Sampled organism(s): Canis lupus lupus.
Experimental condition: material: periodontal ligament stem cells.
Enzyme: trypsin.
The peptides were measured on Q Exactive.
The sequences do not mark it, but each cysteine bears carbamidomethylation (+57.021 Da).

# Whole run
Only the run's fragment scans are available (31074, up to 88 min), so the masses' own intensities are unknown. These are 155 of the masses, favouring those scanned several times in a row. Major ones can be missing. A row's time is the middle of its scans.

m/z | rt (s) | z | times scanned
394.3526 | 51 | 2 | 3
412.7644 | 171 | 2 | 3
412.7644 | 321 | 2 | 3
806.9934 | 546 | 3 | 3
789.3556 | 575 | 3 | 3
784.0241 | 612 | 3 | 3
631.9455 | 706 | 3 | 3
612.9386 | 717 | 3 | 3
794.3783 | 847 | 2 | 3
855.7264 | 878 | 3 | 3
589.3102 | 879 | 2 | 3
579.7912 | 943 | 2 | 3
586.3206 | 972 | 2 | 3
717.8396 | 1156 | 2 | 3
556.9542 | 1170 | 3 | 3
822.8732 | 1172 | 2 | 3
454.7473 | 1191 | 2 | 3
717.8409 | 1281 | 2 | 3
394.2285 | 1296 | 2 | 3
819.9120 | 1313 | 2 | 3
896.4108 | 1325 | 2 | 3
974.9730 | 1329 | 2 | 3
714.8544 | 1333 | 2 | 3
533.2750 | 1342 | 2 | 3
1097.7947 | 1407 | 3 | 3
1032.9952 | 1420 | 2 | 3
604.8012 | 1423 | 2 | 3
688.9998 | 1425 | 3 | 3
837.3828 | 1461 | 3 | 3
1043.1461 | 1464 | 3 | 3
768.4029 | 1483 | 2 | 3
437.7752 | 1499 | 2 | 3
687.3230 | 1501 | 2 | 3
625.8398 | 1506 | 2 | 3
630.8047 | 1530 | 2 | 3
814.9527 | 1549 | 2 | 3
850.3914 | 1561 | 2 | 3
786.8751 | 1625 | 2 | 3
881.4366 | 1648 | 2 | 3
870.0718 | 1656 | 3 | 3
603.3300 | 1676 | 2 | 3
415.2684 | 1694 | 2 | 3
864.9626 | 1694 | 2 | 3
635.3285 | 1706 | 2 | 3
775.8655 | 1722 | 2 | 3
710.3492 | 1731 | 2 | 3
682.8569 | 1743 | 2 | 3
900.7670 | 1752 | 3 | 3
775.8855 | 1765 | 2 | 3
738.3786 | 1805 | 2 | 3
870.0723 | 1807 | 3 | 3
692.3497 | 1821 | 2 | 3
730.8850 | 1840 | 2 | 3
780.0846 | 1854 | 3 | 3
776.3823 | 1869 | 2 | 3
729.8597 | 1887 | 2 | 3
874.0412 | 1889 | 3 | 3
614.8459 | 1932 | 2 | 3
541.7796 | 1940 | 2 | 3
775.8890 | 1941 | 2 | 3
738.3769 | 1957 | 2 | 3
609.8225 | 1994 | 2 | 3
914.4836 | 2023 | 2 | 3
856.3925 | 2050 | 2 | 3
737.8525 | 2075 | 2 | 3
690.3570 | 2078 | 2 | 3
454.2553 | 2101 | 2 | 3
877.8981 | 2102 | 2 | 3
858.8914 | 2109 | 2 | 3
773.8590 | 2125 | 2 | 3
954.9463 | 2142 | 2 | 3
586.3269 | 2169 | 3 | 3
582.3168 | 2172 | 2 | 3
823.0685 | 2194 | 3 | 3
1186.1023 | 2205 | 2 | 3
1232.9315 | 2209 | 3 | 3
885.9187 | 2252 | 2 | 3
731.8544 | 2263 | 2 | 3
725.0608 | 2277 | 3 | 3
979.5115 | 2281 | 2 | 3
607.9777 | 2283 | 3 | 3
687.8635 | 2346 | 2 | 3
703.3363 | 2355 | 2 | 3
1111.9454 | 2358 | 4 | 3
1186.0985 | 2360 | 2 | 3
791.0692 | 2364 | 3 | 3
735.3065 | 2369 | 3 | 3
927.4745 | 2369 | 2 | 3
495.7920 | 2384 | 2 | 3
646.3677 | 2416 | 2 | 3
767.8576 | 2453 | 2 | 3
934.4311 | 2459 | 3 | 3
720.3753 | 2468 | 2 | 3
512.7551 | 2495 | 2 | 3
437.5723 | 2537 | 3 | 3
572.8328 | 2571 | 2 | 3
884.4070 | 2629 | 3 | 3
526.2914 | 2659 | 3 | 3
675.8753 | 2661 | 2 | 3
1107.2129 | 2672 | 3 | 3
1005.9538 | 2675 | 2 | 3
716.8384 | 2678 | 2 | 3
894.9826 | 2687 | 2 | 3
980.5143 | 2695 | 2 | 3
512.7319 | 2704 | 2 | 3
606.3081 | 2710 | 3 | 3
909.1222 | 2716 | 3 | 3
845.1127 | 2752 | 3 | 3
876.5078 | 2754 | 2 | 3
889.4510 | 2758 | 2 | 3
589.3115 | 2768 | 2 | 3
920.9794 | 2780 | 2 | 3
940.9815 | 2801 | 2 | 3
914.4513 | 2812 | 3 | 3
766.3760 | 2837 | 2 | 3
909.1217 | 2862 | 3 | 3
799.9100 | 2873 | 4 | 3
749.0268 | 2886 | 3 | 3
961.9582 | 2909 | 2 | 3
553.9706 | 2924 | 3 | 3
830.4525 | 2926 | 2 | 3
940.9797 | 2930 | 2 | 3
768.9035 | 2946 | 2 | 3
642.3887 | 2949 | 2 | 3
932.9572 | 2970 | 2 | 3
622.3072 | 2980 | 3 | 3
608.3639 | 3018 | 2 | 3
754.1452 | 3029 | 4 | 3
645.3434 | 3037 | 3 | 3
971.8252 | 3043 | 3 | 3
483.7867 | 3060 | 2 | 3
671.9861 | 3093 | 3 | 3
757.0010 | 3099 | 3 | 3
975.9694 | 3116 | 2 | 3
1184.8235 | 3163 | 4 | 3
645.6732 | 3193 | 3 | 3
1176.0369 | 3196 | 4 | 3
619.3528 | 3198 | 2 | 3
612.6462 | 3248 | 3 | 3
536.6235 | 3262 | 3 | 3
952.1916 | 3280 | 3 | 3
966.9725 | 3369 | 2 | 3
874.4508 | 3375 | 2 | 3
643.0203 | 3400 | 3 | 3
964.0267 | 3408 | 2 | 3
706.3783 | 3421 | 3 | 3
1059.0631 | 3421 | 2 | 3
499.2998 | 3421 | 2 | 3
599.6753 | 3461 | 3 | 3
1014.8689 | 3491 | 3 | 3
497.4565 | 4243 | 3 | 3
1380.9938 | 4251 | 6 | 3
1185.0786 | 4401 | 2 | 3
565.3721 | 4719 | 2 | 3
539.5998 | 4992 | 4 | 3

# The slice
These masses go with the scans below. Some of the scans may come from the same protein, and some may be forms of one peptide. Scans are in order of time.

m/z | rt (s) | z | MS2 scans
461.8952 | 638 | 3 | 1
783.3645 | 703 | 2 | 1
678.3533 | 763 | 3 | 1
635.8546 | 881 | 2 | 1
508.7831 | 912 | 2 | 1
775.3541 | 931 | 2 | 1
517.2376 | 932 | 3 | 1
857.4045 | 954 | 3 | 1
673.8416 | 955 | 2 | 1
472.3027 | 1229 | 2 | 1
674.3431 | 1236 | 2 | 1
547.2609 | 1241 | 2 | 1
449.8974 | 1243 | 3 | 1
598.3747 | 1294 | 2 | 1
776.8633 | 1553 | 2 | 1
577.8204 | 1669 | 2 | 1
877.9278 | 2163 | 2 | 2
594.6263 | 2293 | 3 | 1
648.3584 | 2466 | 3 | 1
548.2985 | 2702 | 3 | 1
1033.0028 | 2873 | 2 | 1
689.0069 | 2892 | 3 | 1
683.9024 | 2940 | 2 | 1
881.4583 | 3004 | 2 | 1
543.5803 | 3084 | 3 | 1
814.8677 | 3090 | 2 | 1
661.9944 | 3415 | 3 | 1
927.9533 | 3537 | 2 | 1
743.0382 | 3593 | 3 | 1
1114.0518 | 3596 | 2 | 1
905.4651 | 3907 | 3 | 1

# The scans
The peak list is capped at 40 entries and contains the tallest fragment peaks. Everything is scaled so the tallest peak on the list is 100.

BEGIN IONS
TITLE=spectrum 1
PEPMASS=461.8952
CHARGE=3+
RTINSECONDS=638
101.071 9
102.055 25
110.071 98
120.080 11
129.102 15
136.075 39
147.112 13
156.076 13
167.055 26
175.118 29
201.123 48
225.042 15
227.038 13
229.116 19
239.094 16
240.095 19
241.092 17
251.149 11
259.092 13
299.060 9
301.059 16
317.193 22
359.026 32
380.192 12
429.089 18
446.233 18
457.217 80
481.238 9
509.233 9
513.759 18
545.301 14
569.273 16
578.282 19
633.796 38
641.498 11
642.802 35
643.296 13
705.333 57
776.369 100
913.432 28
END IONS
Fragment matches: y1 +R at 175.118, y3 +AA at 317.193, y4 +E at 446.233, y5 +V at 545.301, y6 +C at 705.333, y7 +A at 776.369, y8 +H at 913.432, y8++ at 457.217, y9++ +L at 513.759, y10++ +E at 578.282, y11++ +E at 642.802, b2 +VE at 229.116, y10-H2O++ at 569.273, y11-H2O++ at 633.796, a2 at 201.123, internal LH at 251.149, internal EE at 259.092, internal ELH at 380.192, internal EELH at 509.233, E immonium at 102.055, H immonium at 110.071
Top hit: VEELHACVEAAR, 99%
Protein: Nuclear mitotic apparatus protein 1 (NUMA1, A0A8I3N6X9)

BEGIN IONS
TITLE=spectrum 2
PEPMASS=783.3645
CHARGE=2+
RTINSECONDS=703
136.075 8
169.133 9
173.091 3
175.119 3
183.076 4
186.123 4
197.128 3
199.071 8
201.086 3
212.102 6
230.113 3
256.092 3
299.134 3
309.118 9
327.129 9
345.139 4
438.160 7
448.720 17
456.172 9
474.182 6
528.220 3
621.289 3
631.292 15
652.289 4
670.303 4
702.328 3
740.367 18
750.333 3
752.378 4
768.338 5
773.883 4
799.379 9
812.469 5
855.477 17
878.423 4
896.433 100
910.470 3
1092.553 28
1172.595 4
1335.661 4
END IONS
Fragment matches: y5 at 631.292, y6 +A at 702.328, y7 +P at 799.379, y8 +P at 896.433, y8++ at 448.720, y10 +PV at 1092.553, b2 +EA at 201.086, b4 +GS at 345.139, b5 +E at 474.182, b7 +PV at 670.303, y8-H2O at 878.423, b2-H2O at 183.076, b4-H2O at 327.129, b5-H2O at 456.172, b7-H2O at 652.289, a2 at 173.091, a3 at 230.113, internal PV-CO at 169.133, internal PV at 197.128, internal PPAPEE at 621.289
Top hit: EAGSEPVPPAPEEEK, 90%
Protein: Hypoxia up-regulated protein 1 (A0A8C0MFL4)

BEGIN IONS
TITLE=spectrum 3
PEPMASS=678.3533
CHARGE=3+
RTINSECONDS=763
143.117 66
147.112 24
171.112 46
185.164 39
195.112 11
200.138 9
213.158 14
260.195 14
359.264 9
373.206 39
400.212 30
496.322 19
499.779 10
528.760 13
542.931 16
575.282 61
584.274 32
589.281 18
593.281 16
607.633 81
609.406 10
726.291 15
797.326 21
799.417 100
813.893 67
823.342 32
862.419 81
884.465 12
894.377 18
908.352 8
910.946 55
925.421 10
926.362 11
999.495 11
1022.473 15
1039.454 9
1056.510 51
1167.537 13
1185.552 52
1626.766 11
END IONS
Fragment matches: y1 +K at 147.112, y3 +PE at 373.206, y5 +SE at 589.281, y7 +PI at 799.417, y7++ at 400.212, y9++ +AK at 499.779, y15 at 1626.766, y15++ at 813.893, y16++ +P at 862.419, y16+++ at 575.282, y17++ +P at 910.946, y17+++ at 607.633, b2 +VI at 213.158, a2 at 185.164, internal PP at 195.112, internal AK at 200.138
Top hit: VIPPPGETEDAKPISEPEK, 90%
Protein: Hypoxia up-regulated protein 1 (A0A8C0MFL4)

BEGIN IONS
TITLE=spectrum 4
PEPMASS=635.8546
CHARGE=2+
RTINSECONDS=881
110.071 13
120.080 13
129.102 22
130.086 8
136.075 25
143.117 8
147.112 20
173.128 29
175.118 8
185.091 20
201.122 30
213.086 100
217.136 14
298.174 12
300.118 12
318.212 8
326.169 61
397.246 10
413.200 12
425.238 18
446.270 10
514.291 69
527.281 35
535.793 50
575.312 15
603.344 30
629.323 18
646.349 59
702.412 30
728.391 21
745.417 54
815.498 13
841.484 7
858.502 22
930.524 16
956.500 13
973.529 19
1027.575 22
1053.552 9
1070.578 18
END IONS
Fragment matches: y1 +K at 147.112, y2 +K(+43.01) at 318.212, y3 +Q at 446.270, y4 +E at 575.312, y5 +A at 646.349, y6 +V at 745.417, y7 +I at 858.502, y8 +D at 973.529, y9 +P at 1070.578, y9++ at 535.793, b2 +LS at 201.122, b3 +P at 298.174, b4 +D at 413.200, y1-H2O at 129.102, y1-NH3 at 130.086, y5-NH3 at 629.323, y6-NH3 at 728.391, y8-NH3 at 956.500, y9-NH3 at 1053.552, y9-NH3++ at 527.281, a2 at 173.128, internal SP at 185.091, internal PD at 213.086, internal SPD at 300.118, internal PDI at 326.169, internal PDIV at 425.238
Top hit: LSPDIVAEQK(+43.01)K, 90%
Protein: NAD(P)H dehydrogenase [quinone] 1 (NQO1, A0A8C0N5K1)

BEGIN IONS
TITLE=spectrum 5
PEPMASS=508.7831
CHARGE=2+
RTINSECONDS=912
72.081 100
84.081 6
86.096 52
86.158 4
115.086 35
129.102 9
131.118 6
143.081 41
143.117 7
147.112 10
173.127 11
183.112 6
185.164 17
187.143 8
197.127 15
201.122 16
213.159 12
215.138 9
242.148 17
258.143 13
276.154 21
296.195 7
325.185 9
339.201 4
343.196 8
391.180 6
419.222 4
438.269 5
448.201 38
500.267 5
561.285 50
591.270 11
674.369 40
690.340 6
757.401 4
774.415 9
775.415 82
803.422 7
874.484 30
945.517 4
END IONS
Fragment matches: y1 +K at 147.112, y2 +E at 276.154, y3 +D at 391.180, y4 +G at 448.201, y5 +L at 561.285, y6 +L at 674.369, y7 +T at 775.415, y8 +V at 874.484, y9 +A at 945.517, b2 +AA at 143.081, b3 +V at 242.148, b4 +T at 343.196, y1-H2O at 129.102, y2-H2O at 258.143, y7-H2O at 757.401, b4-H2O at 325.185, b5-H2O at 438.269, a2 at 115.086, precursor-NH3++ at 500.267, internal VT-CO at 173.127, internal VT-H2O at 183.112, internal TL-CO at 187.143, internal TL-H2O at 197.127, internal VT at 201.122, internal TL at 215.138, V immonium at 72.081, K-NH3 immonium at 84.081, L/I immonium at 86.096
Top hit: AAVTLLGDEK, 99%
Protein: Receptor expression-enhancing protein 5 (REEP5, A0A8P0TR99)

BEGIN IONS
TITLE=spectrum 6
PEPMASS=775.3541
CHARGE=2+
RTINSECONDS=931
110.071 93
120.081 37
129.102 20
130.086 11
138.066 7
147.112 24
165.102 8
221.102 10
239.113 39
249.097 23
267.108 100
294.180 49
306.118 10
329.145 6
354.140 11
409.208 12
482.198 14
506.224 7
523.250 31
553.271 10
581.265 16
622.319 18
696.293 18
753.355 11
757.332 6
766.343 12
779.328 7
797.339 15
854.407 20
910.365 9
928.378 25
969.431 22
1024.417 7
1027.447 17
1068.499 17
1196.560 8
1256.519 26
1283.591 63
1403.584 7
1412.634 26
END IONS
Fragment matches: y1 +K at 147.112, y2 +F at 294.180, y3 +D at 409.208, y4 +N at 523.250, y5 +V at 622.319, y6 +M at 753.355, y7 +T at 854.407, y8 +D at 969.431, y9 +V at 1068.499, y10 +Q at 1196.560, y11 +S at 1283.591, y12 +E at 1412.634, b2 +HE at 267.108, b3 +S at 354.140, b4 +Q at 482.198, b5 +V at 581.265, b6 +D at 696.293, b7 +T at 797.339, b8 +M at 928.378, b9 +V at 1027.447, b11 +ND at 1256.519, b12 +F at 1403.584, y1-H2O at 129.102, y1-NH3 at 130.086, y4-NH3 at 506.224, b2-H2O at 249.097, b7-H2O at 779.328, b8-H2O at 910.365, a2 at 239.113, a5 at 553.271, precursor-H2O++ at 766.343, internal VND at 329.145, H immonium at 110.071, F immonium at 120.081
Top hit: HESQVDTMVNDFK, 99%
Protein: Receptor expression-enhancing protein 5 (REEP5, A0A8P0TR99)

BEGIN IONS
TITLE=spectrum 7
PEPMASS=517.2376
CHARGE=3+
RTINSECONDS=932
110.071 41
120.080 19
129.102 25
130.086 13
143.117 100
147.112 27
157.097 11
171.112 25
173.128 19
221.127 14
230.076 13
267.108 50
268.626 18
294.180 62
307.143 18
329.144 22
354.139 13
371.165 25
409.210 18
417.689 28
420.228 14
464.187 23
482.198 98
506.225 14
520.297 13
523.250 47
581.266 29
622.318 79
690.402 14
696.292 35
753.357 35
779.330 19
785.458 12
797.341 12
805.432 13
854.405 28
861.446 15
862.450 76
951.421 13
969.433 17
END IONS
Same neutral mass as scan 6, at another charge and at about the same time. Shared peaks include scan 6's y1, y2, y3, y4, y5, y6, y7 and y8.
Fragment matches: y1 +K at 147.112, y2 +F at 294.180, y3 +D at 409.210, y4 +N at 523.250, y5 +V at 622.318, y6 +M at 753.357, y7 +T at 854.405, y8 +D at 969.433, b2 +HE at 267.108, b3 +S at 354.139, b4 +Q at 482.198, b5 +V at 581.266, b6 +D at 696.292, b7 +T at 797.341, y1-H2O at 129.102, y1-NH3 at 130.086, y4-NH3 at 506.225, y8-H2O at 951.421, b4-H2O at 464.187, b7-H2O at 779.330, internal ND at 230.076, internal VND at 329.144, H immonium at 110.071, F immonium at 120.080
Top hit: HESQVDTMVNDFK, 99%
Protein: Receptor expression-enhancing protein 5 (REEP5, A0A8P0TR99)

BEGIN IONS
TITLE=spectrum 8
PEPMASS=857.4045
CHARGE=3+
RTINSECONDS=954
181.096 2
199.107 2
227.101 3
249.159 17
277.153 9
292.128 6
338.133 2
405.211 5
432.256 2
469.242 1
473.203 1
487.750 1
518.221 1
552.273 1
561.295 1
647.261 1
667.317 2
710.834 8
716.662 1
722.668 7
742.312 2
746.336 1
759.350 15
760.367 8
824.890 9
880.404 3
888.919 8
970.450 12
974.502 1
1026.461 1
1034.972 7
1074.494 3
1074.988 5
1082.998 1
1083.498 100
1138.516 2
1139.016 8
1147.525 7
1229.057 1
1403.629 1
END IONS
Fragment matches: y4 at 432.256, y5 +E at 561.295, y8 +QRE at 974.502, y8++ at 487.750, y9++ +E at 552.273, y11++ +TE at 667.317, y12++ +S at 710.834, y13++ +V at 760.367, y14++ +E at 824.890, y15++ +Q at 888.919, y16++ +Y at 970.450, y17++ +E at 1034.972, y18++ +P at 1083.498, y18+++ at 722.668, y19++ +Q at 1147.525, y20++ +Y at 1229.057, b2 +LY at 277.153, b3 +Q at 405.211, y12-NH3 at 1403.629, y15-NH3++ at 880.404, y17-NH3++ at 1026.461, y18-H2O++ at 1074.494, y18-NH3++ at 1074.988, y19-H2O++ at 1138.516, y19-NH3++ at 1139.016, a2 at 249.159, internal PE-CO at 199.107, internal PE at 227.101, internal YQ at 292.128, internal YQPE at 518.221, internal PEYQE at 647.261, internal PEYQEV at 746.336
Top hit: LYQPEYQEVSTEEQREEISGR, 99%
Protein: Hypoxia up-regulated protein 1 (A0A8C0MFL4)

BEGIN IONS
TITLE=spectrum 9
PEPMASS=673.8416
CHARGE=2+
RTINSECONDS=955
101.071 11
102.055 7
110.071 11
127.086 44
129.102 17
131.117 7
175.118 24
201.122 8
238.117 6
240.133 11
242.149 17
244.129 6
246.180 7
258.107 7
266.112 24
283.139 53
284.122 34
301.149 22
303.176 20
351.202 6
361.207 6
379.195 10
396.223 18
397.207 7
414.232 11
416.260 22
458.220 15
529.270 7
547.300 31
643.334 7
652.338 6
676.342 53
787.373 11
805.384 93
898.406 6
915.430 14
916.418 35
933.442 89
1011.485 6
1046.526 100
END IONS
Fragment matches: y1 +R at 175.118, y9 at 933.442, y10 +L at 1046.526, b4 at 301.149, b5 +L at 414.232, y8-NH3 at 787.373, y9-H2O at 915.430, y9-NH3 at 916.418, y9-H2O++ at 458.220, b4-H2O at 283.139, b5-H2O at 396.223, internal GAL at 242.149, E immonium at 102.055
Top hit: TAGALEAVSMGPSR, 60%
Protein: Protein phosphatase 6 regulatory subunit 2 (PPP6R2, A0A8C0N7Q0), if the peptide is right

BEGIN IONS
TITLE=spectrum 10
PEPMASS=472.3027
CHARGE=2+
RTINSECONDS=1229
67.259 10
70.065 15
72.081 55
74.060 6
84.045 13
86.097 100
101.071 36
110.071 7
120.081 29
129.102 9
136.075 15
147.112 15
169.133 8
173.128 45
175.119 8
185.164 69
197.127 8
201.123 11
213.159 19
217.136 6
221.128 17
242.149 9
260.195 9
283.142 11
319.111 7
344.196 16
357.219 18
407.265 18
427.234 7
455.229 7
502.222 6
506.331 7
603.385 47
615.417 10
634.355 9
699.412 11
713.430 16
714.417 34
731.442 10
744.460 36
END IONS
Fragment matches: y1 +K at 147.112, y2 +L at 260.195, y3 +F at 407.265, y4 +V at 506.331, y5 +P at 603.385, y6 +Q at 731.442, b2 +VI at 213.159, y1-H2O at 129.102, y6-NH3 at 714.417, a2 at 185.164, internal PV-CO at 169.133, internal PV at 197.127, internal IQ at 242.149, internal PVF at 344.196, P immonium at 70.065, V immonium at 72.081, Q-NH3 immonium at 84.045, L/I immonium at 86.097, Q immonium at 101.071, F immonium at 120.081
Top hit: VIQPVFLK, 99%
Protein: Receptor expression-enhancing protein 5 (REEP5, A0A8P0TR99)

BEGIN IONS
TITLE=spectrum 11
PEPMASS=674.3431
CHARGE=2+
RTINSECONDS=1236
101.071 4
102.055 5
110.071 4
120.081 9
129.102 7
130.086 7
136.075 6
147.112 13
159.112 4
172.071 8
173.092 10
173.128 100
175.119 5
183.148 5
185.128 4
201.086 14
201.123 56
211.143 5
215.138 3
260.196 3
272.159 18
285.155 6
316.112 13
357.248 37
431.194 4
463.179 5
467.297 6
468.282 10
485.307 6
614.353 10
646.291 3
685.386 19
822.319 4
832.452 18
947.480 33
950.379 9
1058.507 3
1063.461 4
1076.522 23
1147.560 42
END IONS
Fragment matches: y1 +K at 147.112, y2 +I at 260.196, y3 +P at 357.248, y4 +Q at 485.307, y5 +E at 614.353, y6 +A at 685.386, y7 +F at 832.452, y8 +D at 947.480, y9 +E at 1076.522, y10 +A at 1147.560, b2 +SL at 201.123, b3 +A at 272.159, y1-H2O at 129.102, y1-NH3 at 130.086, y4-H2O at 467.297, y4-NH3 at 468.282, y9-H2O at 1058.507, a2 at 173.128, internal AE-CO at 173.092, internal PI-CO at 183.148, internal LA at 185.128, internal AE at 201.086, internal PI at 211.143, internal AED at 316.112, internal AEDF at 463.179, Q immonium at 101.071, E immonium at 102.055, F immonium at 120.081
Top hit: SLAEDFAEQPIK, 99%
Protein: Hypoxia up-regulated protein 1 (A0A8C0MFL4)

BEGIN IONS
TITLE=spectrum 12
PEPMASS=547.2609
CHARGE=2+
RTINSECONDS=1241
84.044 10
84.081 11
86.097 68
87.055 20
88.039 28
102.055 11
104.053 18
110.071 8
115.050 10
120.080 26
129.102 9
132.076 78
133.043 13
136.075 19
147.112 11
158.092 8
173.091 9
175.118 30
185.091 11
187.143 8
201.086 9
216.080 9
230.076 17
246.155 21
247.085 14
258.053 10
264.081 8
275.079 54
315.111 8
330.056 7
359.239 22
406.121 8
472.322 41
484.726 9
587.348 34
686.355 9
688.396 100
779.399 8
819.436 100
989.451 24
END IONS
Fragment matches: y1 +R at 175.118, y2 +A at 246.155, y3 +L at 359.239, y4 +L at 472.322, y5 +D at 587.348, y6 +T at 688.396, y7 +M at 819.436, b2 +NC at 275.079, b3 +M at 406.121, y1-NH3 at 158.092, b2-NH3 at 258.053, a1 at 87.055, a2 at 247.085, L/I immonium at 86.097, D immonium at 88.039, M immonium at 104.053, C(cam) immonium at 133.043
Top hit: NCMTDLLAR, 99%
Protein: Receptor expression-enhancing protein 5 (REEP5, A0A8P0TR99)

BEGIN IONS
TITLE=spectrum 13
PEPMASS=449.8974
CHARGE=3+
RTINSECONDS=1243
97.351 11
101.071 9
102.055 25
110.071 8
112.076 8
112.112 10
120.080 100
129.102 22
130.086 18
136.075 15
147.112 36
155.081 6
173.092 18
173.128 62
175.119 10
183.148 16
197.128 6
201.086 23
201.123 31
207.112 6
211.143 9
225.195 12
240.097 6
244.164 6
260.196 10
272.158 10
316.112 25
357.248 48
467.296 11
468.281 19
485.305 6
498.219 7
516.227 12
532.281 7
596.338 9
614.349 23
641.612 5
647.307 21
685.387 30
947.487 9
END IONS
The same neutral mass as scan 11, at another charge and at about the same time. The peaks in common include that scan's b3, y1, y2, y3, y4, y5, y6 and y8.
Fragment matches: y1 +K at 147.112, y2 +I at 260.196, y3 +P at 357.248, y4 +Q at 485.305, y5 +E at 614.349, y6 +A at 685.387, y8 +DF at 947.487, b2 +SL at 201.123, b3 +A at 272.158, b5 +ED at 516.227, y1-H2O at 129.102, y1-NH3 at 130.086, y4-H2O at 467.296, y4-NH3 at 468.281, y5-H2O at 596.338, b5-H2O at 498.219, a2 at 173.128, a3 at 244.164, internal AE-CO at 173.092, internal PI-CO at 183.148, internal AE at 201.086, internal PI at 211.143, internal AED at 316.112, Q immonium at 101.071, E immonium at 102.055, F immonium at 120.080
Top hit: SLAEDFAEQPIK, 99%
Protein: Hypoxia up-regulated protein 1 (A0A8C0MFL4)

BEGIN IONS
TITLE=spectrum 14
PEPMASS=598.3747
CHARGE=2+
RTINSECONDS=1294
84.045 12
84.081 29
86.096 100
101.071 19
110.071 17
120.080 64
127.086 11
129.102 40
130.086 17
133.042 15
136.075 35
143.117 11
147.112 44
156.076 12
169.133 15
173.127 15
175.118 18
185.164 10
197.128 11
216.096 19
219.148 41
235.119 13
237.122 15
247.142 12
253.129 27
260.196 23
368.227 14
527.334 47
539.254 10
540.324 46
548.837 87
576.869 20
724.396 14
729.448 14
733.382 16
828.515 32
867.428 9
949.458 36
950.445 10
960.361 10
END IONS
Fragment matches: y1 +K at 147.112, y2 +L at 260.196, y6 at 729.448, y7 +V at 828.515, y9++ +PK(+43.01) at 548.837, b2 +VP at 197.128, b3 +K(+43.01) at 368.227, b6 +VQE at 724.396, y1-H2O at 129.102, y1-NH3 at 130.086, y9-NH3++ at 540.324, a2 at 169.133, E-H2O immonium at 84.045, K-NH3 immonium at 84.081, L/I immonium at 86.096, Q immonium at 101.071
Top hit: VPK(+43.01)VQEVLLK, 80% / (+43.01)-VPKVQEVLLK, 10%
Protein: Hypoxia up-regulated protein 1 (A0A8C0MFL4)

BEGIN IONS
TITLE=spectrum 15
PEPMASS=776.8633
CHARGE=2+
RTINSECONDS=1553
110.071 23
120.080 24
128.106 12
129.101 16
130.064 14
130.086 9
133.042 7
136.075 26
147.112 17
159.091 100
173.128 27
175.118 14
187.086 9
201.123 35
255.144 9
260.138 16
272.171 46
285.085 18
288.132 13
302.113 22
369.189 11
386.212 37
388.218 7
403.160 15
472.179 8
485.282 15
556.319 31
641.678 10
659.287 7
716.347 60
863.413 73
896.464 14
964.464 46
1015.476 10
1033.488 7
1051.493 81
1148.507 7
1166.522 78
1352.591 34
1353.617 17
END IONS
Fragment matches: y1 +R at 175.118, y2 +P at 272.171, y3 +N at 386.212, y4 +V at 485.282, y5 +A at 556.319, y6 +C at 716.347, y7 +F at 863.413, y8 +T at 964.464, y9 +S at 1051.493, y10 +D at 1166.522, y11 +W at 1352.591, b2 +VT at 201.123, y2-NH3 at 255.144, y9-H2O at 1033.488, y10-H2O at 1148.507, b3-H2O at 369.189, a2 at 173.128, internal TW-CO at 260.138, internal TW at 288.132, internal WD at 302.113, internal TWD at 403.160, F immonium at 120.080, C(cam) immonium at 133.042, W immonium at 159.091
Top hit: VTWDSTFCAVNPR, 99%
Protein: Coronin (A0A8C0NZ37)

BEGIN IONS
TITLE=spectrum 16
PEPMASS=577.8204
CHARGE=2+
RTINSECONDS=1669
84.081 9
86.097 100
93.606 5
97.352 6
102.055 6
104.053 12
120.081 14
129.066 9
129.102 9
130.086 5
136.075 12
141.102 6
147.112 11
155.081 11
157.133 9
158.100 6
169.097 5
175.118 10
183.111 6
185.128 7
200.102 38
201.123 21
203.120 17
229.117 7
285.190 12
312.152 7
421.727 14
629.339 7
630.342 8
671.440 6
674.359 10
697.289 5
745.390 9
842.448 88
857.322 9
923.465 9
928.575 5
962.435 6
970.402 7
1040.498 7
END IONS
Fragment matches: y1 +R at 175.118, y5 at 674.359, y6 +A at 745.390, y7 +P at 842.448, y7++ at 421.727, b2 +AG at 129.066, b3 +A at 200.102, internal PA-CO at 141.102, internal AL-CO at 157.133, internal PA at 169.097, internal AL at 185.128, L/I immonium at 86.097, E immonium at 102.055
Top hit: AGALPAAWLER, 99%
Protein: GPI-anchor transamidase component GPAA1 (GPAA1, A0A8I3N3K0)

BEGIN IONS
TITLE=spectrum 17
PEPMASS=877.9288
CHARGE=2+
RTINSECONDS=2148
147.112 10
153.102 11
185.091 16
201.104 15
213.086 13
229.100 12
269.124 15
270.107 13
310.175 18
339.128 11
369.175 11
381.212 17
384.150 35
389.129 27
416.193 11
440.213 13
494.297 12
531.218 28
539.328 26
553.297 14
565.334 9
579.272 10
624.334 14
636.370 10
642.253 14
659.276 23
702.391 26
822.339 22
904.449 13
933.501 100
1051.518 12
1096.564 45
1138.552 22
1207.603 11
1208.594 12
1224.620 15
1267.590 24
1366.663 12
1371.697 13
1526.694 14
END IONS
Fragment matches: y1 +K at 147.112, y2 +Y at 310.175, y3 +A at 381.212, y4 +L at 494.297, y5 +A at 565.334, y6 +A at 636.370, y9 +PAE at 933.501, y10 +Y at 1096.564, y11 +Q at 1224.620, y12 +F at 1371.697, b2 +DP at 213.086, b3 +G at 270.107, b4 +N at 384.150, b5 +F at 531.218, b6 +Q at 659.276, b7 +Y at 822.339, y11-NH3 at 1207.603, b6-NH3 at 642.253, a2 at 185.091, internal PGN at 269.124, internal PAEA at 369.175, internal PGNF at 416.193, internal PAEAA at 440.213, internal PAEAAL at 553.297
Top hit: DPGNFQYPAEAALAYK, 90%
Protein: NAD(P)H dehydrogenase [quinone] 1 (NQO1, A0A8C0N5K1)

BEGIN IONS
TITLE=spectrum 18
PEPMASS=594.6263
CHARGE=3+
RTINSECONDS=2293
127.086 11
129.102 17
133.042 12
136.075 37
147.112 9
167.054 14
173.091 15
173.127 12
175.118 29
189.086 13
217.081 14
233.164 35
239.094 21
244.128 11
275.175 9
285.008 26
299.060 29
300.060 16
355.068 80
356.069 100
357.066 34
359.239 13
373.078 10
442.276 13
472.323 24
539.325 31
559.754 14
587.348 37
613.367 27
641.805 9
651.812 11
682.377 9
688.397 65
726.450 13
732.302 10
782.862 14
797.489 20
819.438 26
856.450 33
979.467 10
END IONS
Relative to scan 12, the neutral mass is about 688.35 Da heavier. Shared peaks include scan 12's y1, y3, y4, y5, y6 and y7.
Fragment matches: y1 +R at 175.118, y3 +LA at 359.239, y4 +L at 472.323, y5 +D at 587.348, y6 +T at 688.397, y7 +M at 819.438, y8 +C at 979.467, a2 at 233.164, C(cam) immonium at 133.042
Top hit: FLQEK(+43.01)NCMTDLLAR, 70% / (+43.01)-FLQEKNCMTDLLAR, 15%
Protein: Receptor expression-enhancing protein 5 (REEP5, A0A8P0TR99)

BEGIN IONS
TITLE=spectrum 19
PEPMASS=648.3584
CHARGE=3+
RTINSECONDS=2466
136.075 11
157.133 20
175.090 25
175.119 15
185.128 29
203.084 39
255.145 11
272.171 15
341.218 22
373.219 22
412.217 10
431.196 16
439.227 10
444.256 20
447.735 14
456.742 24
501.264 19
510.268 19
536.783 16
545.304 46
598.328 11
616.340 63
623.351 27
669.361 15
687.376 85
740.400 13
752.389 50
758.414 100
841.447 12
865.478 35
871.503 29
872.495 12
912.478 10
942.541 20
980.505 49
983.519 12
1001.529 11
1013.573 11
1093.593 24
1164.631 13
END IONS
Fragment matches: y1 +R at 175.119, y2 +P at 272.171, y3 +T at 373.219, y4 +A at 444.256, y5 +T at 545.304, y9 at 871.503, y10 +A at 942.541, y11 +A at 1013.573, b2 +IA at 185.128, b12 at 1001.529, y2-NH3 at 255.145, b8-H2O at 669.361, b9-H2O at 740.400, b10-H2O at 841.447, b11-H2O at 912.478, b12-H2O at 983.519, a2 at 157.133
Top hit: IATTAASAATAAAIAAATATPR, 99%
Protein: Nuclear mitotic apparatus protein 1 (NUMA1, A0A8I3N6X9)

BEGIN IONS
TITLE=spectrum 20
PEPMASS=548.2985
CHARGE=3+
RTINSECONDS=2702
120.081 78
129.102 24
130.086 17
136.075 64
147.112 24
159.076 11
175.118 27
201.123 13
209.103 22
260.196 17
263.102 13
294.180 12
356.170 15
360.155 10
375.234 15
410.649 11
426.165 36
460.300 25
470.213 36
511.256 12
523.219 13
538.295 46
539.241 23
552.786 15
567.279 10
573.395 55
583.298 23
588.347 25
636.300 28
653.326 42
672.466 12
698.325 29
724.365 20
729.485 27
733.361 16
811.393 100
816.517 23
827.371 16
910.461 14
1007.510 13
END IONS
Fragment matches: y1 +K at 147.112, y2 +I at 260.196, y5 +LSL at 573.395, y6 +V at 672.466, y7 +G at 729.485, y8 +S at 816.517, b2 +AH at 209.103, b3 +F at 356.170, b4 +N at 470.213, b5 +L at 583.298, b6 +D at 698.325, b7 +E at 827.371, y1-H2O at 129.102, y1-NH3 at 130.086, F immonium at 120.081
Top hit: AHFNLDESGVLSLIK, 99%
Protein: Hypoxia up-regulated protein 1 (A0A8C0MFL4)

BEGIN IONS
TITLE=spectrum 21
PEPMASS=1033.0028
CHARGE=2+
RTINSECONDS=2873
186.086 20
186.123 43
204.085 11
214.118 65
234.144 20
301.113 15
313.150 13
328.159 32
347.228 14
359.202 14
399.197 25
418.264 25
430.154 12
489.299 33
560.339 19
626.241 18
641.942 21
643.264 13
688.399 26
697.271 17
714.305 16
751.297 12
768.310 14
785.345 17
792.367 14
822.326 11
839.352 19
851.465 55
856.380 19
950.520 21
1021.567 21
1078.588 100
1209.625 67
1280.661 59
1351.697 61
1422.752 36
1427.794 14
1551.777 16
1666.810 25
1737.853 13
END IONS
Fragment matches: y2 +SK at 234.144, y3 +L at 347.228, y4 +A at 418.264, y5 +A at 489.299, y6 +A at 560.339, y7 +Q at 688.399, y8 +Y at 851.465, y9 +V at 950.520, y10 +A at 1021.567, y11 +G at 1078.588, y12 +M at 1209.625, y13 +A at 1280.661, y14 +A at 1351.697, y15 +A at 1422.752, y16 +E at 1551.777, y17 +D at 1666.810, y18 +A at 1737.853, b2 +NV at 214.118, b3 +N at 328.159, b4 +A at 399.197, b6 +DE at 643.264, b7 +A at 714.305, b8 +A at 785.345, b9 +A at 856.380, b6-NH3 at 626.241, b7-NH3 at 697.271, b8-NH3 at 768.310, b9-NH3 at 839.352, a2 at 186.123, internal NA at 186.086, internal NAD at 301.113, internal NADE at 430.154
Top hit: NVNADEAAAMGAVYQAAALSK, 99%
Protein: Hypoxia up-regulated protein 1 (A0A8C0MFL4)

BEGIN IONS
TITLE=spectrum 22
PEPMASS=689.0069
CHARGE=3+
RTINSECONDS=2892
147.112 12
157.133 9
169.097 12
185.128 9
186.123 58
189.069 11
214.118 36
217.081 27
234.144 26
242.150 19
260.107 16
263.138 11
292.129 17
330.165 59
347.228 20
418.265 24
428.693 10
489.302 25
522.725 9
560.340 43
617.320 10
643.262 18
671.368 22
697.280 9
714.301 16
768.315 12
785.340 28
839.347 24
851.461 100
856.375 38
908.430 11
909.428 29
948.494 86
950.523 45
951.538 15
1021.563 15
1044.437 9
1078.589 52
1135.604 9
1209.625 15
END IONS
The same neutral mass as scan 21, at another charge and at about the same time. Recurring here: scan 21's y4, y5, y6, y8, y9, y10, y11 and y12.
Fragment matches: y1 +K at 147.112, y2 +S at 234.144, y3 +L at 347.228, y4 +A at 418.265, y5 +A at 489.302, y6 +A at 560.340, y8 +YQ at 851.461, y9 +V at 950.523, y10 +A at 1021.563, y11 +G at 1078.589, y12 +M at 1209.625, b2 +NV at 214.118, b6 at 643.262, b7 +A at 714.301, b8 +A at 785.340, b9 +A at 856.375, b11 +MG at 1044.437, y7-NH3 at 671.368, b7-NH3 at 697.280, b8-NH3 at 768.315, b9-NH3 at 839.347, a2 at 186.123, internal AL-CO at 157.133, internal AL at 185.128, internal MG at 189.069, internal AMG at 260.107, internal VY at 263.138, internal YQ at 292.129
Top hit: NVNADEAAAMGAVYQAAALSK, 99%
Protein: Hypoxia up-regulated protein 1 (A0A8C0MFL4)

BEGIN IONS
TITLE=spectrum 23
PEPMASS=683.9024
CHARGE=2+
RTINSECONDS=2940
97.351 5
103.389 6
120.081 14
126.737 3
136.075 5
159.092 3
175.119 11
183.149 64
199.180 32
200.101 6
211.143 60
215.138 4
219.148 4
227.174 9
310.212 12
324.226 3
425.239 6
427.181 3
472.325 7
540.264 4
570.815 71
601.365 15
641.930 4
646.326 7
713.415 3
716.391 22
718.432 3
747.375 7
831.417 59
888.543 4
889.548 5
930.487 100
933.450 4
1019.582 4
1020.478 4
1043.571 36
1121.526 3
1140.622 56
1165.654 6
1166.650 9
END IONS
Fragment matches: y1 +R at 175.119, y4 +ALI at 472.325, y5 +E at 601.365, y6 +D at 716.391, y7 +D at 831.417, y8 +V at 930.487, y9 +L at 1043.571, y10 +P at 1140.622, y10++ at 570.815, b2 +LL at 227.174, b3 +P at 324.226, a2 at 199.180, internal LP-CO at 183.149, internal LP at 211.143, internal PLV at 310.212, internal PLVD at 425.239, internal PLVDD at 540.264
Top hit: LLPLVDDEALIR, 99%
Protein: Alpha-1,4 glucan phosphorylase (PYGB, A0A8C0PD46)

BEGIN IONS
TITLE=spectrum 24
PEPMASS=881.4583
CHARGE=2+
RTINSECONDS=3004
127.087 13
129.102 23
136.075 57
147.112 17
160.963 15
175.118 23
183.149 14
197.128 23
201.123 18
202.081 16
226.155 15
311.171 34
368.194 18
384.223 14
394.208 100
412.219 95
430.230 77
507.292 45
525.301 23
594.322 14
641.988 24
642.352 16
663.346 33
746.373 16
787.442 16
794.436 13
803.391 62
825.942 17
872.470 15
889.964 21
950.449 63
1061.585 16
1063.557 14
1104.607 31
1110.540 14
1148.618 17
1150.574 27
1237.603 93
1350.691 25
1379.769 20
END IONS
Fragment matches: y1 +K at 147.112, y4 +PDA at 430.230, y8 at 746.373, y9 +G at 803.391, y10 +F at 950.449, y12 +SL at 1150.574, y13 +S at 1237.603, y14 +I at 1350.691, b2 +(+26.02)-LG at 197.128, b3 +N at 311.171, b4 +T at 412.219, b5 +I at 525.301, y1-H2O at 129.102, y2-NH3 at 201.123, b4-H2O at 394.208, b5-H2O at 507.292, b6-H2O at 594.322, b8-H2O at 794.436, a4 at 384.223
Top hit: (+26.02)-LGNTISSLFGGGTTPDAK, 85%
Protein: Hypoxia up-regulated protein 1 (A0A8C0MFL4)

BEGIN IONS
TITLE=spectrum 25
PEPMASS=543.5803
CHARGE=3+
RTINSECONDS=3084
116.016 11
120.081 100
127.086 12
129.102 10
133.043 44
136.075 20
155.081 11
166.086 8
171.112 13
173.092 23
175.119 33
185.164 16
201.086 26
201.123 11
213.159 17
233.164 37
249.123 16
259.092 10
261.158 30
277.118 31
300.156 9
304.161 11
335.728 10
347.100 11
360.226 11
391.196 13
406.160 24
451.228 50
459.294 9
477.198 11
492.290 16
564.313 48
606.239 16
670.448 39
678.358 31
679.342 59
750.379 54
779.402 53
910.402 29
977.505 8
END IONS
Fragment matches: y1 +R at 175.119, y2 +E at 304.161, y3 +F at 451.228, y4 +L at 564.313, y5 +D at 679.342, y6 +A at 750.379, y7 +C at 910.402, b2 +AE at 201.086, b4 +FE at 477.198, b5 +E at 606.239, a2 at 173.092, internal EF-CO at 249.123, internal EE at 259.092, internal EF at 277.118, internal ADL at 300.156, internal CAD at 347.100, internal EFE at 406.160, F immonium at 120.081, C(cam) immonium at 133.043
Top hit: AEFEELCADLFER, 99%
Protein: Hypoxia up-regulated protein 1 (A0A8C0MFL4)
Probable co-eluting peptide: LFIYNPTTGEFLGR (3+), giving b2 at 261.158, y4 at 492.290, y6 at 678.358, y7 at 779.402, y9 at 977.505

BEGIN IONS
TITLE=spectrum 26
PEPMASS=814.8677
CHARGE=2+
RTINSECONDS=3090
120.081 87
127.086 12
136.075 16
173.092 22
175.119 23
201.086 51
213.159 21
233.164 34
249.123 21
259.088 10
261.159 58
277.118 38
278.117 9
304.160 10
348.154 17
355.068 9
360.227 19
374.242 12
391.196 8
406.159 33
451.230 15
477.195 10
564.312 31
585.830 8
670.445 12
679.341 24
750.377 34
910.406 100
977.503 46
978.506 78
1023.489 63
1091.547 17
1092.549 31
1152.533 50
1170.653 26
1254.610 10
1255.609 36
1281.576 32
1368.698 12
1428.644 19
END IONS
The same neutral mass as scan 25, at another charge and at about the same time. The peaks in common include scan 25's b4, y1, y2, y3, y4, y5, y6 and y7.
Fragment matches: y1 +R at 175.119, y2 +E at 304.160, y3 +F at 451.230, y4 +L at 564.312, y5 +D at 679.341, y6 +A at 750.377, y7 +C at 910.406, y8 +L at 1023.489, y9 +E at 1152.533, y10 +E at 1281.576, y11 +F at 1428.644, b2 +AE at 201.086, b3 +F at 348.154, b4 +E at 477.195, a2 at 173.092, internal EF-CO at 249.123, internal EF at 277.118, internal EFE at 406.159, F immonium at 120.081
Top hit: AEFEELCADLFER, 99%
Protein: Hypoxia up-regulated protein 1 (A0A8C0MFL4)
Probable co-eluting peptide: LFIYNPTTGEFLGR (2+), giving b2 at 261.159, b3 at 374.242, y9 at 977.503, y10 at 1091.547, y11 at 1254.610

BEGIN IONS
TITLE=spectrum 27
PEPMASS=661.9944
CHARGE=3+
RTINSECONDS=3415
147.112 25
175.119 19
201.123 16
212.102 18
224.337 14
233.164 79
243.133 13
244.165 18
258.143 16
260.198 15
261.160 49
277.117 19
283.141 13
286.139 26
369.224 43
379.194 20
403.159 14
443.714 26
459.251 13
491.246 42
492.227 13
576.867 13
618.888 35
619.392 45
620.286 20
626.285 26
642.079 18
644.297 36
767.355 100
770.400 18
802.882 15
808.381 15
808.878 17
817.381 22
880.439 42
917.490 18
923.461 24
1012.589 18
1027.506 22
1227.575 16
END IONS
Fragment matches: y1 +K at 147.112, y4 +TQD at 491.246, y5 +E at 620.286, y6 +F at 767.355, y7 +I at 880.439, y8 +F at 1027.506, y10 +EA at 1227.575, b6 at 644.297, b7++ +L at 379.194, b8++ +E at 443.714, b2-H2O at 283.141, b6-H2O at 626.285
Top hit: EK(+43.01)AANSLEAFIFETQDK, 50% / (+43.01)-EKAANSLEAFIFETQDK, 35%
Protein: Hypoxia up-regulated protein 1 (A0A8C0MFL4)

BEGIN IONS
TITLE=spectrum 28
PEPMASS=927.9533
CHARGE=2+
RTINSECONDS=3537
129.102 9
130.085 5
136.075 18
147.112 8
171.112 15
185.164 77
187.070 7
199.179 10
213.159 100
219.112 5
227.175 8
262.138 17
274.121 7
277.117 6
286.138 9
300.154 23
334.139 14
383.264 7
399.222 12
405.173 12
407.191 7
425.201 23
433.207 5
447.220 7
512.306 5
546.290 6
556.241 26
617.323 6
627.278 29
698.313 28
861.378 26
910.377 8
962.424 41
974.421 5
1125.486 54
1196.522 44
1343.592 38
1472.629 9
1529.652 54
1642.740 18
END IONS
Fragment matches: y1 +K at 147.112, y2 +D at 262.138, y3 +Y at 425.201, y4 +M at 556.241, y5 +A at 627.278, y6 +A at 698.313, y7 +Y at 861.378, y8 +T at 962.424, y9 +Y at 1125.486, y10 +A at 1196.522, y11 +F at 1343.592, y12 +E at 1472.629, y13 +G at 1529.652, y14 +I at 1642.740, b2 +VL at 213.159, b4 +IG at 383.264, b5 +E at 512.306, y1-H2O at 129.102, y1-NH3 at 130.085, y3-H2O at 407.191, a2 at 185.164, internal IG at 171.112, internal GE at 187.070, internal LI-CO at 199.179, internal FA at 219.112, internal LI at 227.175, internal AAM at 274.121, internal EF at 277.117, internal IGE at 300.154, internal GEF at 334.139, internal GEFA at 405.173, internal IGEF at 447.220, Y immonium at 136.075
Top hit: VLIGEFAYTYAAMYDK, 99%
Protein: NAD(P)H dehydrogenase [quinone] 1 (NQO1, A0A8C0N5K1)

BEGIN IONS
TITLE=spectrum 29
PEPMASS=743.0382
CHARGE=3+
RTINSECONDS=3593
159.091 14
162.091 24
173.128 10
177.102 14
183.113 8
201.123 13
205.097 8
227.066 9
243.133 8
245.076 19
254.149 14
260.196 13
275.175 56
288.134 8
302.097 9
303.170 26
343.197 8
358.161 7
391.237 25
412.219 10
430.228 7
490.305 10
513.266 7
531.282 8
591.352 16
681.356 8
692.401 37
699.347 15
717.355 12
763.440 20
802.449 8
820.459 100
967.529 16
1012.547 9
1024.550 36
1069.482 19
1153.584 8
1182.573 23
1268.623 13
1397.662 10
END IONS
Fragment matches: y2 +LK at 260.196, y3 +M at 391.237, y4 +V at 490.305, y5 +T at 591.352, y6 +T at 692.401, y7 +A at 763.440, y8 +G at 820.459, y9 +F at 967.529, y10 +G at 1024.550, y11 +E at 1153.584, y12 +D at 1268.623, y13 +E at 1397.662, b2 +LS at 201.123, b4 +AA at 343.197, b5 +S at 430.228, b6 +T at 531.282, b7 +W at 717.355, y8-H2O at 802.449, b2-H2O at 183.113, b3-H2O at 254.149, b5-H2O at 412.219, b6-H2O at 513.266, a2 at 173.128, internal GF-CO at 177.102, internal GF at 205.097, internal ED-H2O at 227.066, internal LE at 243.133, internal ED at 245.076, internal TW at 288.134, internal DEG at 302.097, internal LED at 358.161, W immonium at 159.091
Top hit: LSAASTWLEDEGFGATTVMLK, 99%
Protein: Hypoxia up-regulated protein 1 (A0A8C0MFL4)

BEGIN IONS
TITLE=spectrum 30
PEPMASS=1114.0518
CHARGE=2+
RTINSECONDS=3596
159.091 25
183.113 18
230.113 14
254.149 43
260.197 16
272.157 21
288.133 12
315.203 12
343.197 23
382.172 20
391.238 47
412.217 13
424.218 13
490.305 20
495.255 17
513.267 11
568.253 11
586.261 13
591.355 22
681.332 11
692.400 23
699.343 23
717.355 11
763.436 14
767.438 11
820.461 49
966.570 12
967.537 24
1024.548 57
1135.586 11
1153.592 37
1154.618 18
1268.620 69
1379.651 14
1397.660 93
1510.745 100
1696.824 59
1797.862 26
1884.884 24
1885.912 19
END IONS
The same neutral mass as scan 29, in a different charge state and at about the same time. Shared peaks include that scan's y6, y7, y8, y9, y10, y11, y12 and y13.
Fragment matches: y2 +LK at 260.197, y3 +M at 391.238, y4 +V at 490.305, y5 +T at 591.355, y6 +T at 692.400, y7 +A at 763.436, y8 +G at 820.461, y9 +F at 967.537, y10 +G at 1024.548, y11 +E at 1153.592, y12 +D at 1268.620, y13 +E at 1397.660, y14 +L at 1510.745, y15 +W at 1696.824, y16 +T at 1797.862, y17 +S at 1884.884, b3 +LSA at 272.157, b4 +A at 343.197, b7 +STW at 717.355, y11-H2O at 1135.586, y13-H2O at 1379.651, b2-H2O at 183.113, b3-H2O at 254.149, b5-H2O at 412.217, b6-H2O at 513.267, a4 at 315.203, internal SAA at 230.113, internal TW at 288.133, W immonium at 159.091
Top hit: LSAASTWLEDEGFGATTVMLK, 99%
Protein: Hypoxia up-regulated protein 1 (A0A8C0MFL4)

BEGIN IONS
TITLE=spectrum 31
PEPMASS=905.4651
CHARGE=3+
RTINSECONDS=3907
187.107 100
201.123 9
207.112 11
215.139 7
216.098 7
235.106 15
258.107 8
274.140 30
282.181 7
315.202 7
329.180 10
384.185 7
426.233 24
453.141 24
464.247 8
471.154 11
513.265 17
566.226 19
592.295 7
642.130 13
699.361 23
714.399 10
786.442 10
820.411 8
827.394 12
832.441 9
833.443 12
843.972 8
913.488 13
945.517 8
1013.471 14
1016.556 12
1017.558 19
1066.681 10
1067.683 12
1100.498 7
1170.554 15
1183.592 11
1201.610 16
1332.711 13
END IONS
Fragment matches: y3 +SPA at 274.140, y7 at 699.361, y10 +GQE at 1013.471, b2 +VS at 187.107, b7 at 714.399, b9 +QA at 913.488, b12 +SNS at 1201.610, y4-H2O at 384.185, b3-H2O at 282.181, b12-H2O at 1183.592, internal SLQ at 329.180, internal PSLQ at 426.233, internal PSLQS at 513.265
Top hit: VSITELAQASNSLISWGQEPSLQSPA isolated at M+1, 90%
Protein: DDRGK domain-containing protein 1 (DDRGK1, A0A8C0YZX5)

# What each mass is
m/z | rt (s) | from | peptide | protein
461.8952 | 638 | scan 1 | VEELHACVEAAR | NUMA1
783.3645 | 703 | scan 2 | EAGSEPVPPAPEEEK | Hypoxia up-regulated protein 1 (A0A8C0MFL4)
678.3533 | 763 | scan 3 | VIPPPGETEDAKPISEPEK | Hypoxia up-regulated protein 1 (A0A8C0MFL4)
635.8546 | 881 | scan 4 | LSPDIVAEQK(+43.01)K | NQO1
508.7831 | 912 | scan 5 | AAVTLLGDEK | REEP5
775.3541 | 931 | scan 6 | HESQVDTMVNDFK | REEP5
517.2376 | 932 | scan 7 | HESQVDTMVNDFK | REEP5
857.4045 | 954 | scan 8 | LYQPEYQEVSTEEQREEISGR | Hypoxia up-regulated protein 1 (A0A8C0MFL4)
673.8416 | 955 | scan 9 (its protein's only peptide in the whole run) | TAGALEAVSMGPSR (uncertain) | PPP6R2, if the peptide is right (rests on one peptide)
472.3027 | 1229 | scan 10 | VIQPVFLK | REEP5
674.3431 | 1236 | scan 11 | SLAEDFAEQPIK | Hypoxia up-regulated protein 1 (A0A8C0MFL4)
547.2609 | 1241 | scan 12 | NCMTDLLAR | REEP5
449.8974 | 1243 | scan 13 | SLAEDFAEQPIK | Hypoxia up-regulated protein 1 (A0A8C0MFL4)
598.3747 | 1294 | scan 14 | VPK(+43.01)VQEVLLK (site uncertain) | Hypoxia up-regulated protein 1 (A0A8C0MFL4)
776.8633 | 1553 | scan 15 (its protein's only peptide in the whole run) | VTWDSTFCAVNPR | Coronin (A0A8C0NZ37) (rests on one peptide)
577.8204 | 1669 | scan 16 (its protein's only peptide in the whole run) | AGALPAAWLER | GPAA1 (rests on one peptide)
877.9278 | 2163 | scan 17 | DPGNFQYPAEAALAYK | NQO1
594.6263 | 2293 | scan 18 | FLQEK(+43.01)NCMTDLLAR (site uncertain) | REEP5
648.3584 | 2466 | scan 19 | IATTAASAATAAAIAAATATPR | NUMA1
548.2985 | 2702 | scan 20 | AHFNLDESGVLSLIK | Hypoxia up-regulated protein 1 (A0A8C0MFL4)
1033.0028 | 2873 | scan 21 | NVNADEAAAMGAVYQAAALSK | Hypoxia up-regulated protein 1 (A0A8C0MFL4)
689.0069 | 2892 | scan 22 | NVNADEAAAMGAVYQAAALSK | Hypoxia up-regulated protein 1 (A0A8C0MFL4)
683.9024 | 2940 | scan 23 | LLPLVDDEALIR | PYGB
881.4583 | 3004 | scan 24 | (+26.02)-LGNTISSLFGGGTTPDAK | Hypoxia up-regulated protein 1 (A0A8C0MFL4)
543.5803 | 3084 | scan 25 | AEFEELCADLFER | Hypoxia up-regulated protein 1 (A0A8C0MFL4)
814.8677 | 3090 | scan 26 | AEFEELCADLFER | Hypoxia up-regulated protein 1 (A0A8C0MFL4)
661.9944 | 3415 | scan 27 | EK(+43.01)AANSLEAFIFETQDK (site uncertain) | Hypoxia up-regulated protein 1 (A0A8C0MFL4)
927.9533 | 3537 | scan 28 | VLIGEFAYTYAAMYDK | NQO1
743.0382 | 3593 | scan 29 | LSAASTWLEDEGFGATTVMLK | Hypoxia up-regulated protein 1 (A0A8C0MFL4)
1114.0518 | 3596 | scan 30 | LSAASTWLEDEGFGATTVMLK | Hypoxia up-regulated protein 1 (A0A8C0MFL4)
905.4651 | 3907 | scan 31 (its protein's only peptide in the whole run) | VSITELAQASNSLISWGQEPSLQSPA isolated at M+1 | DDRGK1 (rests on one peptide)

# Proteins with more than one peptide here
- Scans 1 and 19: 2 peptides of Nuclear mitotic apparatus protein 1 (NUMA1, A0A8I3N6X9). These scans cover residues 651-662 and 2087-2108 of its 2115 residues.
- Scans 2, 3, 8, 11, 13, 14, 20, 21, 22, 24, 25, 26, 27, 29 and 30: 11 peptides of Hypoxia up-regulated protein 1 (A0A8C0MFL4). These scans cover residues 356-367, 543-555, 586-595, 605-625, 738-752, 774-791, 868-882, 934-992 and 1136-1154 of its 1232 residues.
- Scans 4, 17 and 28: 3 peptides of NAD(P)H dehydrogenase [quinone] 1 (NQO1, A0A8C0N5K1). These scans cover residues 323-338, 342-352 and 381-396 of its 535 residues.
- Scans 5, 6, 7, 10, 12 and 18: 5 peptides of Receptor expression-enhancing protein 5 (REEP5, A0A8P0TR99). These scans cover residues 430-443, 558-578 and 595-604 of its 607 residues.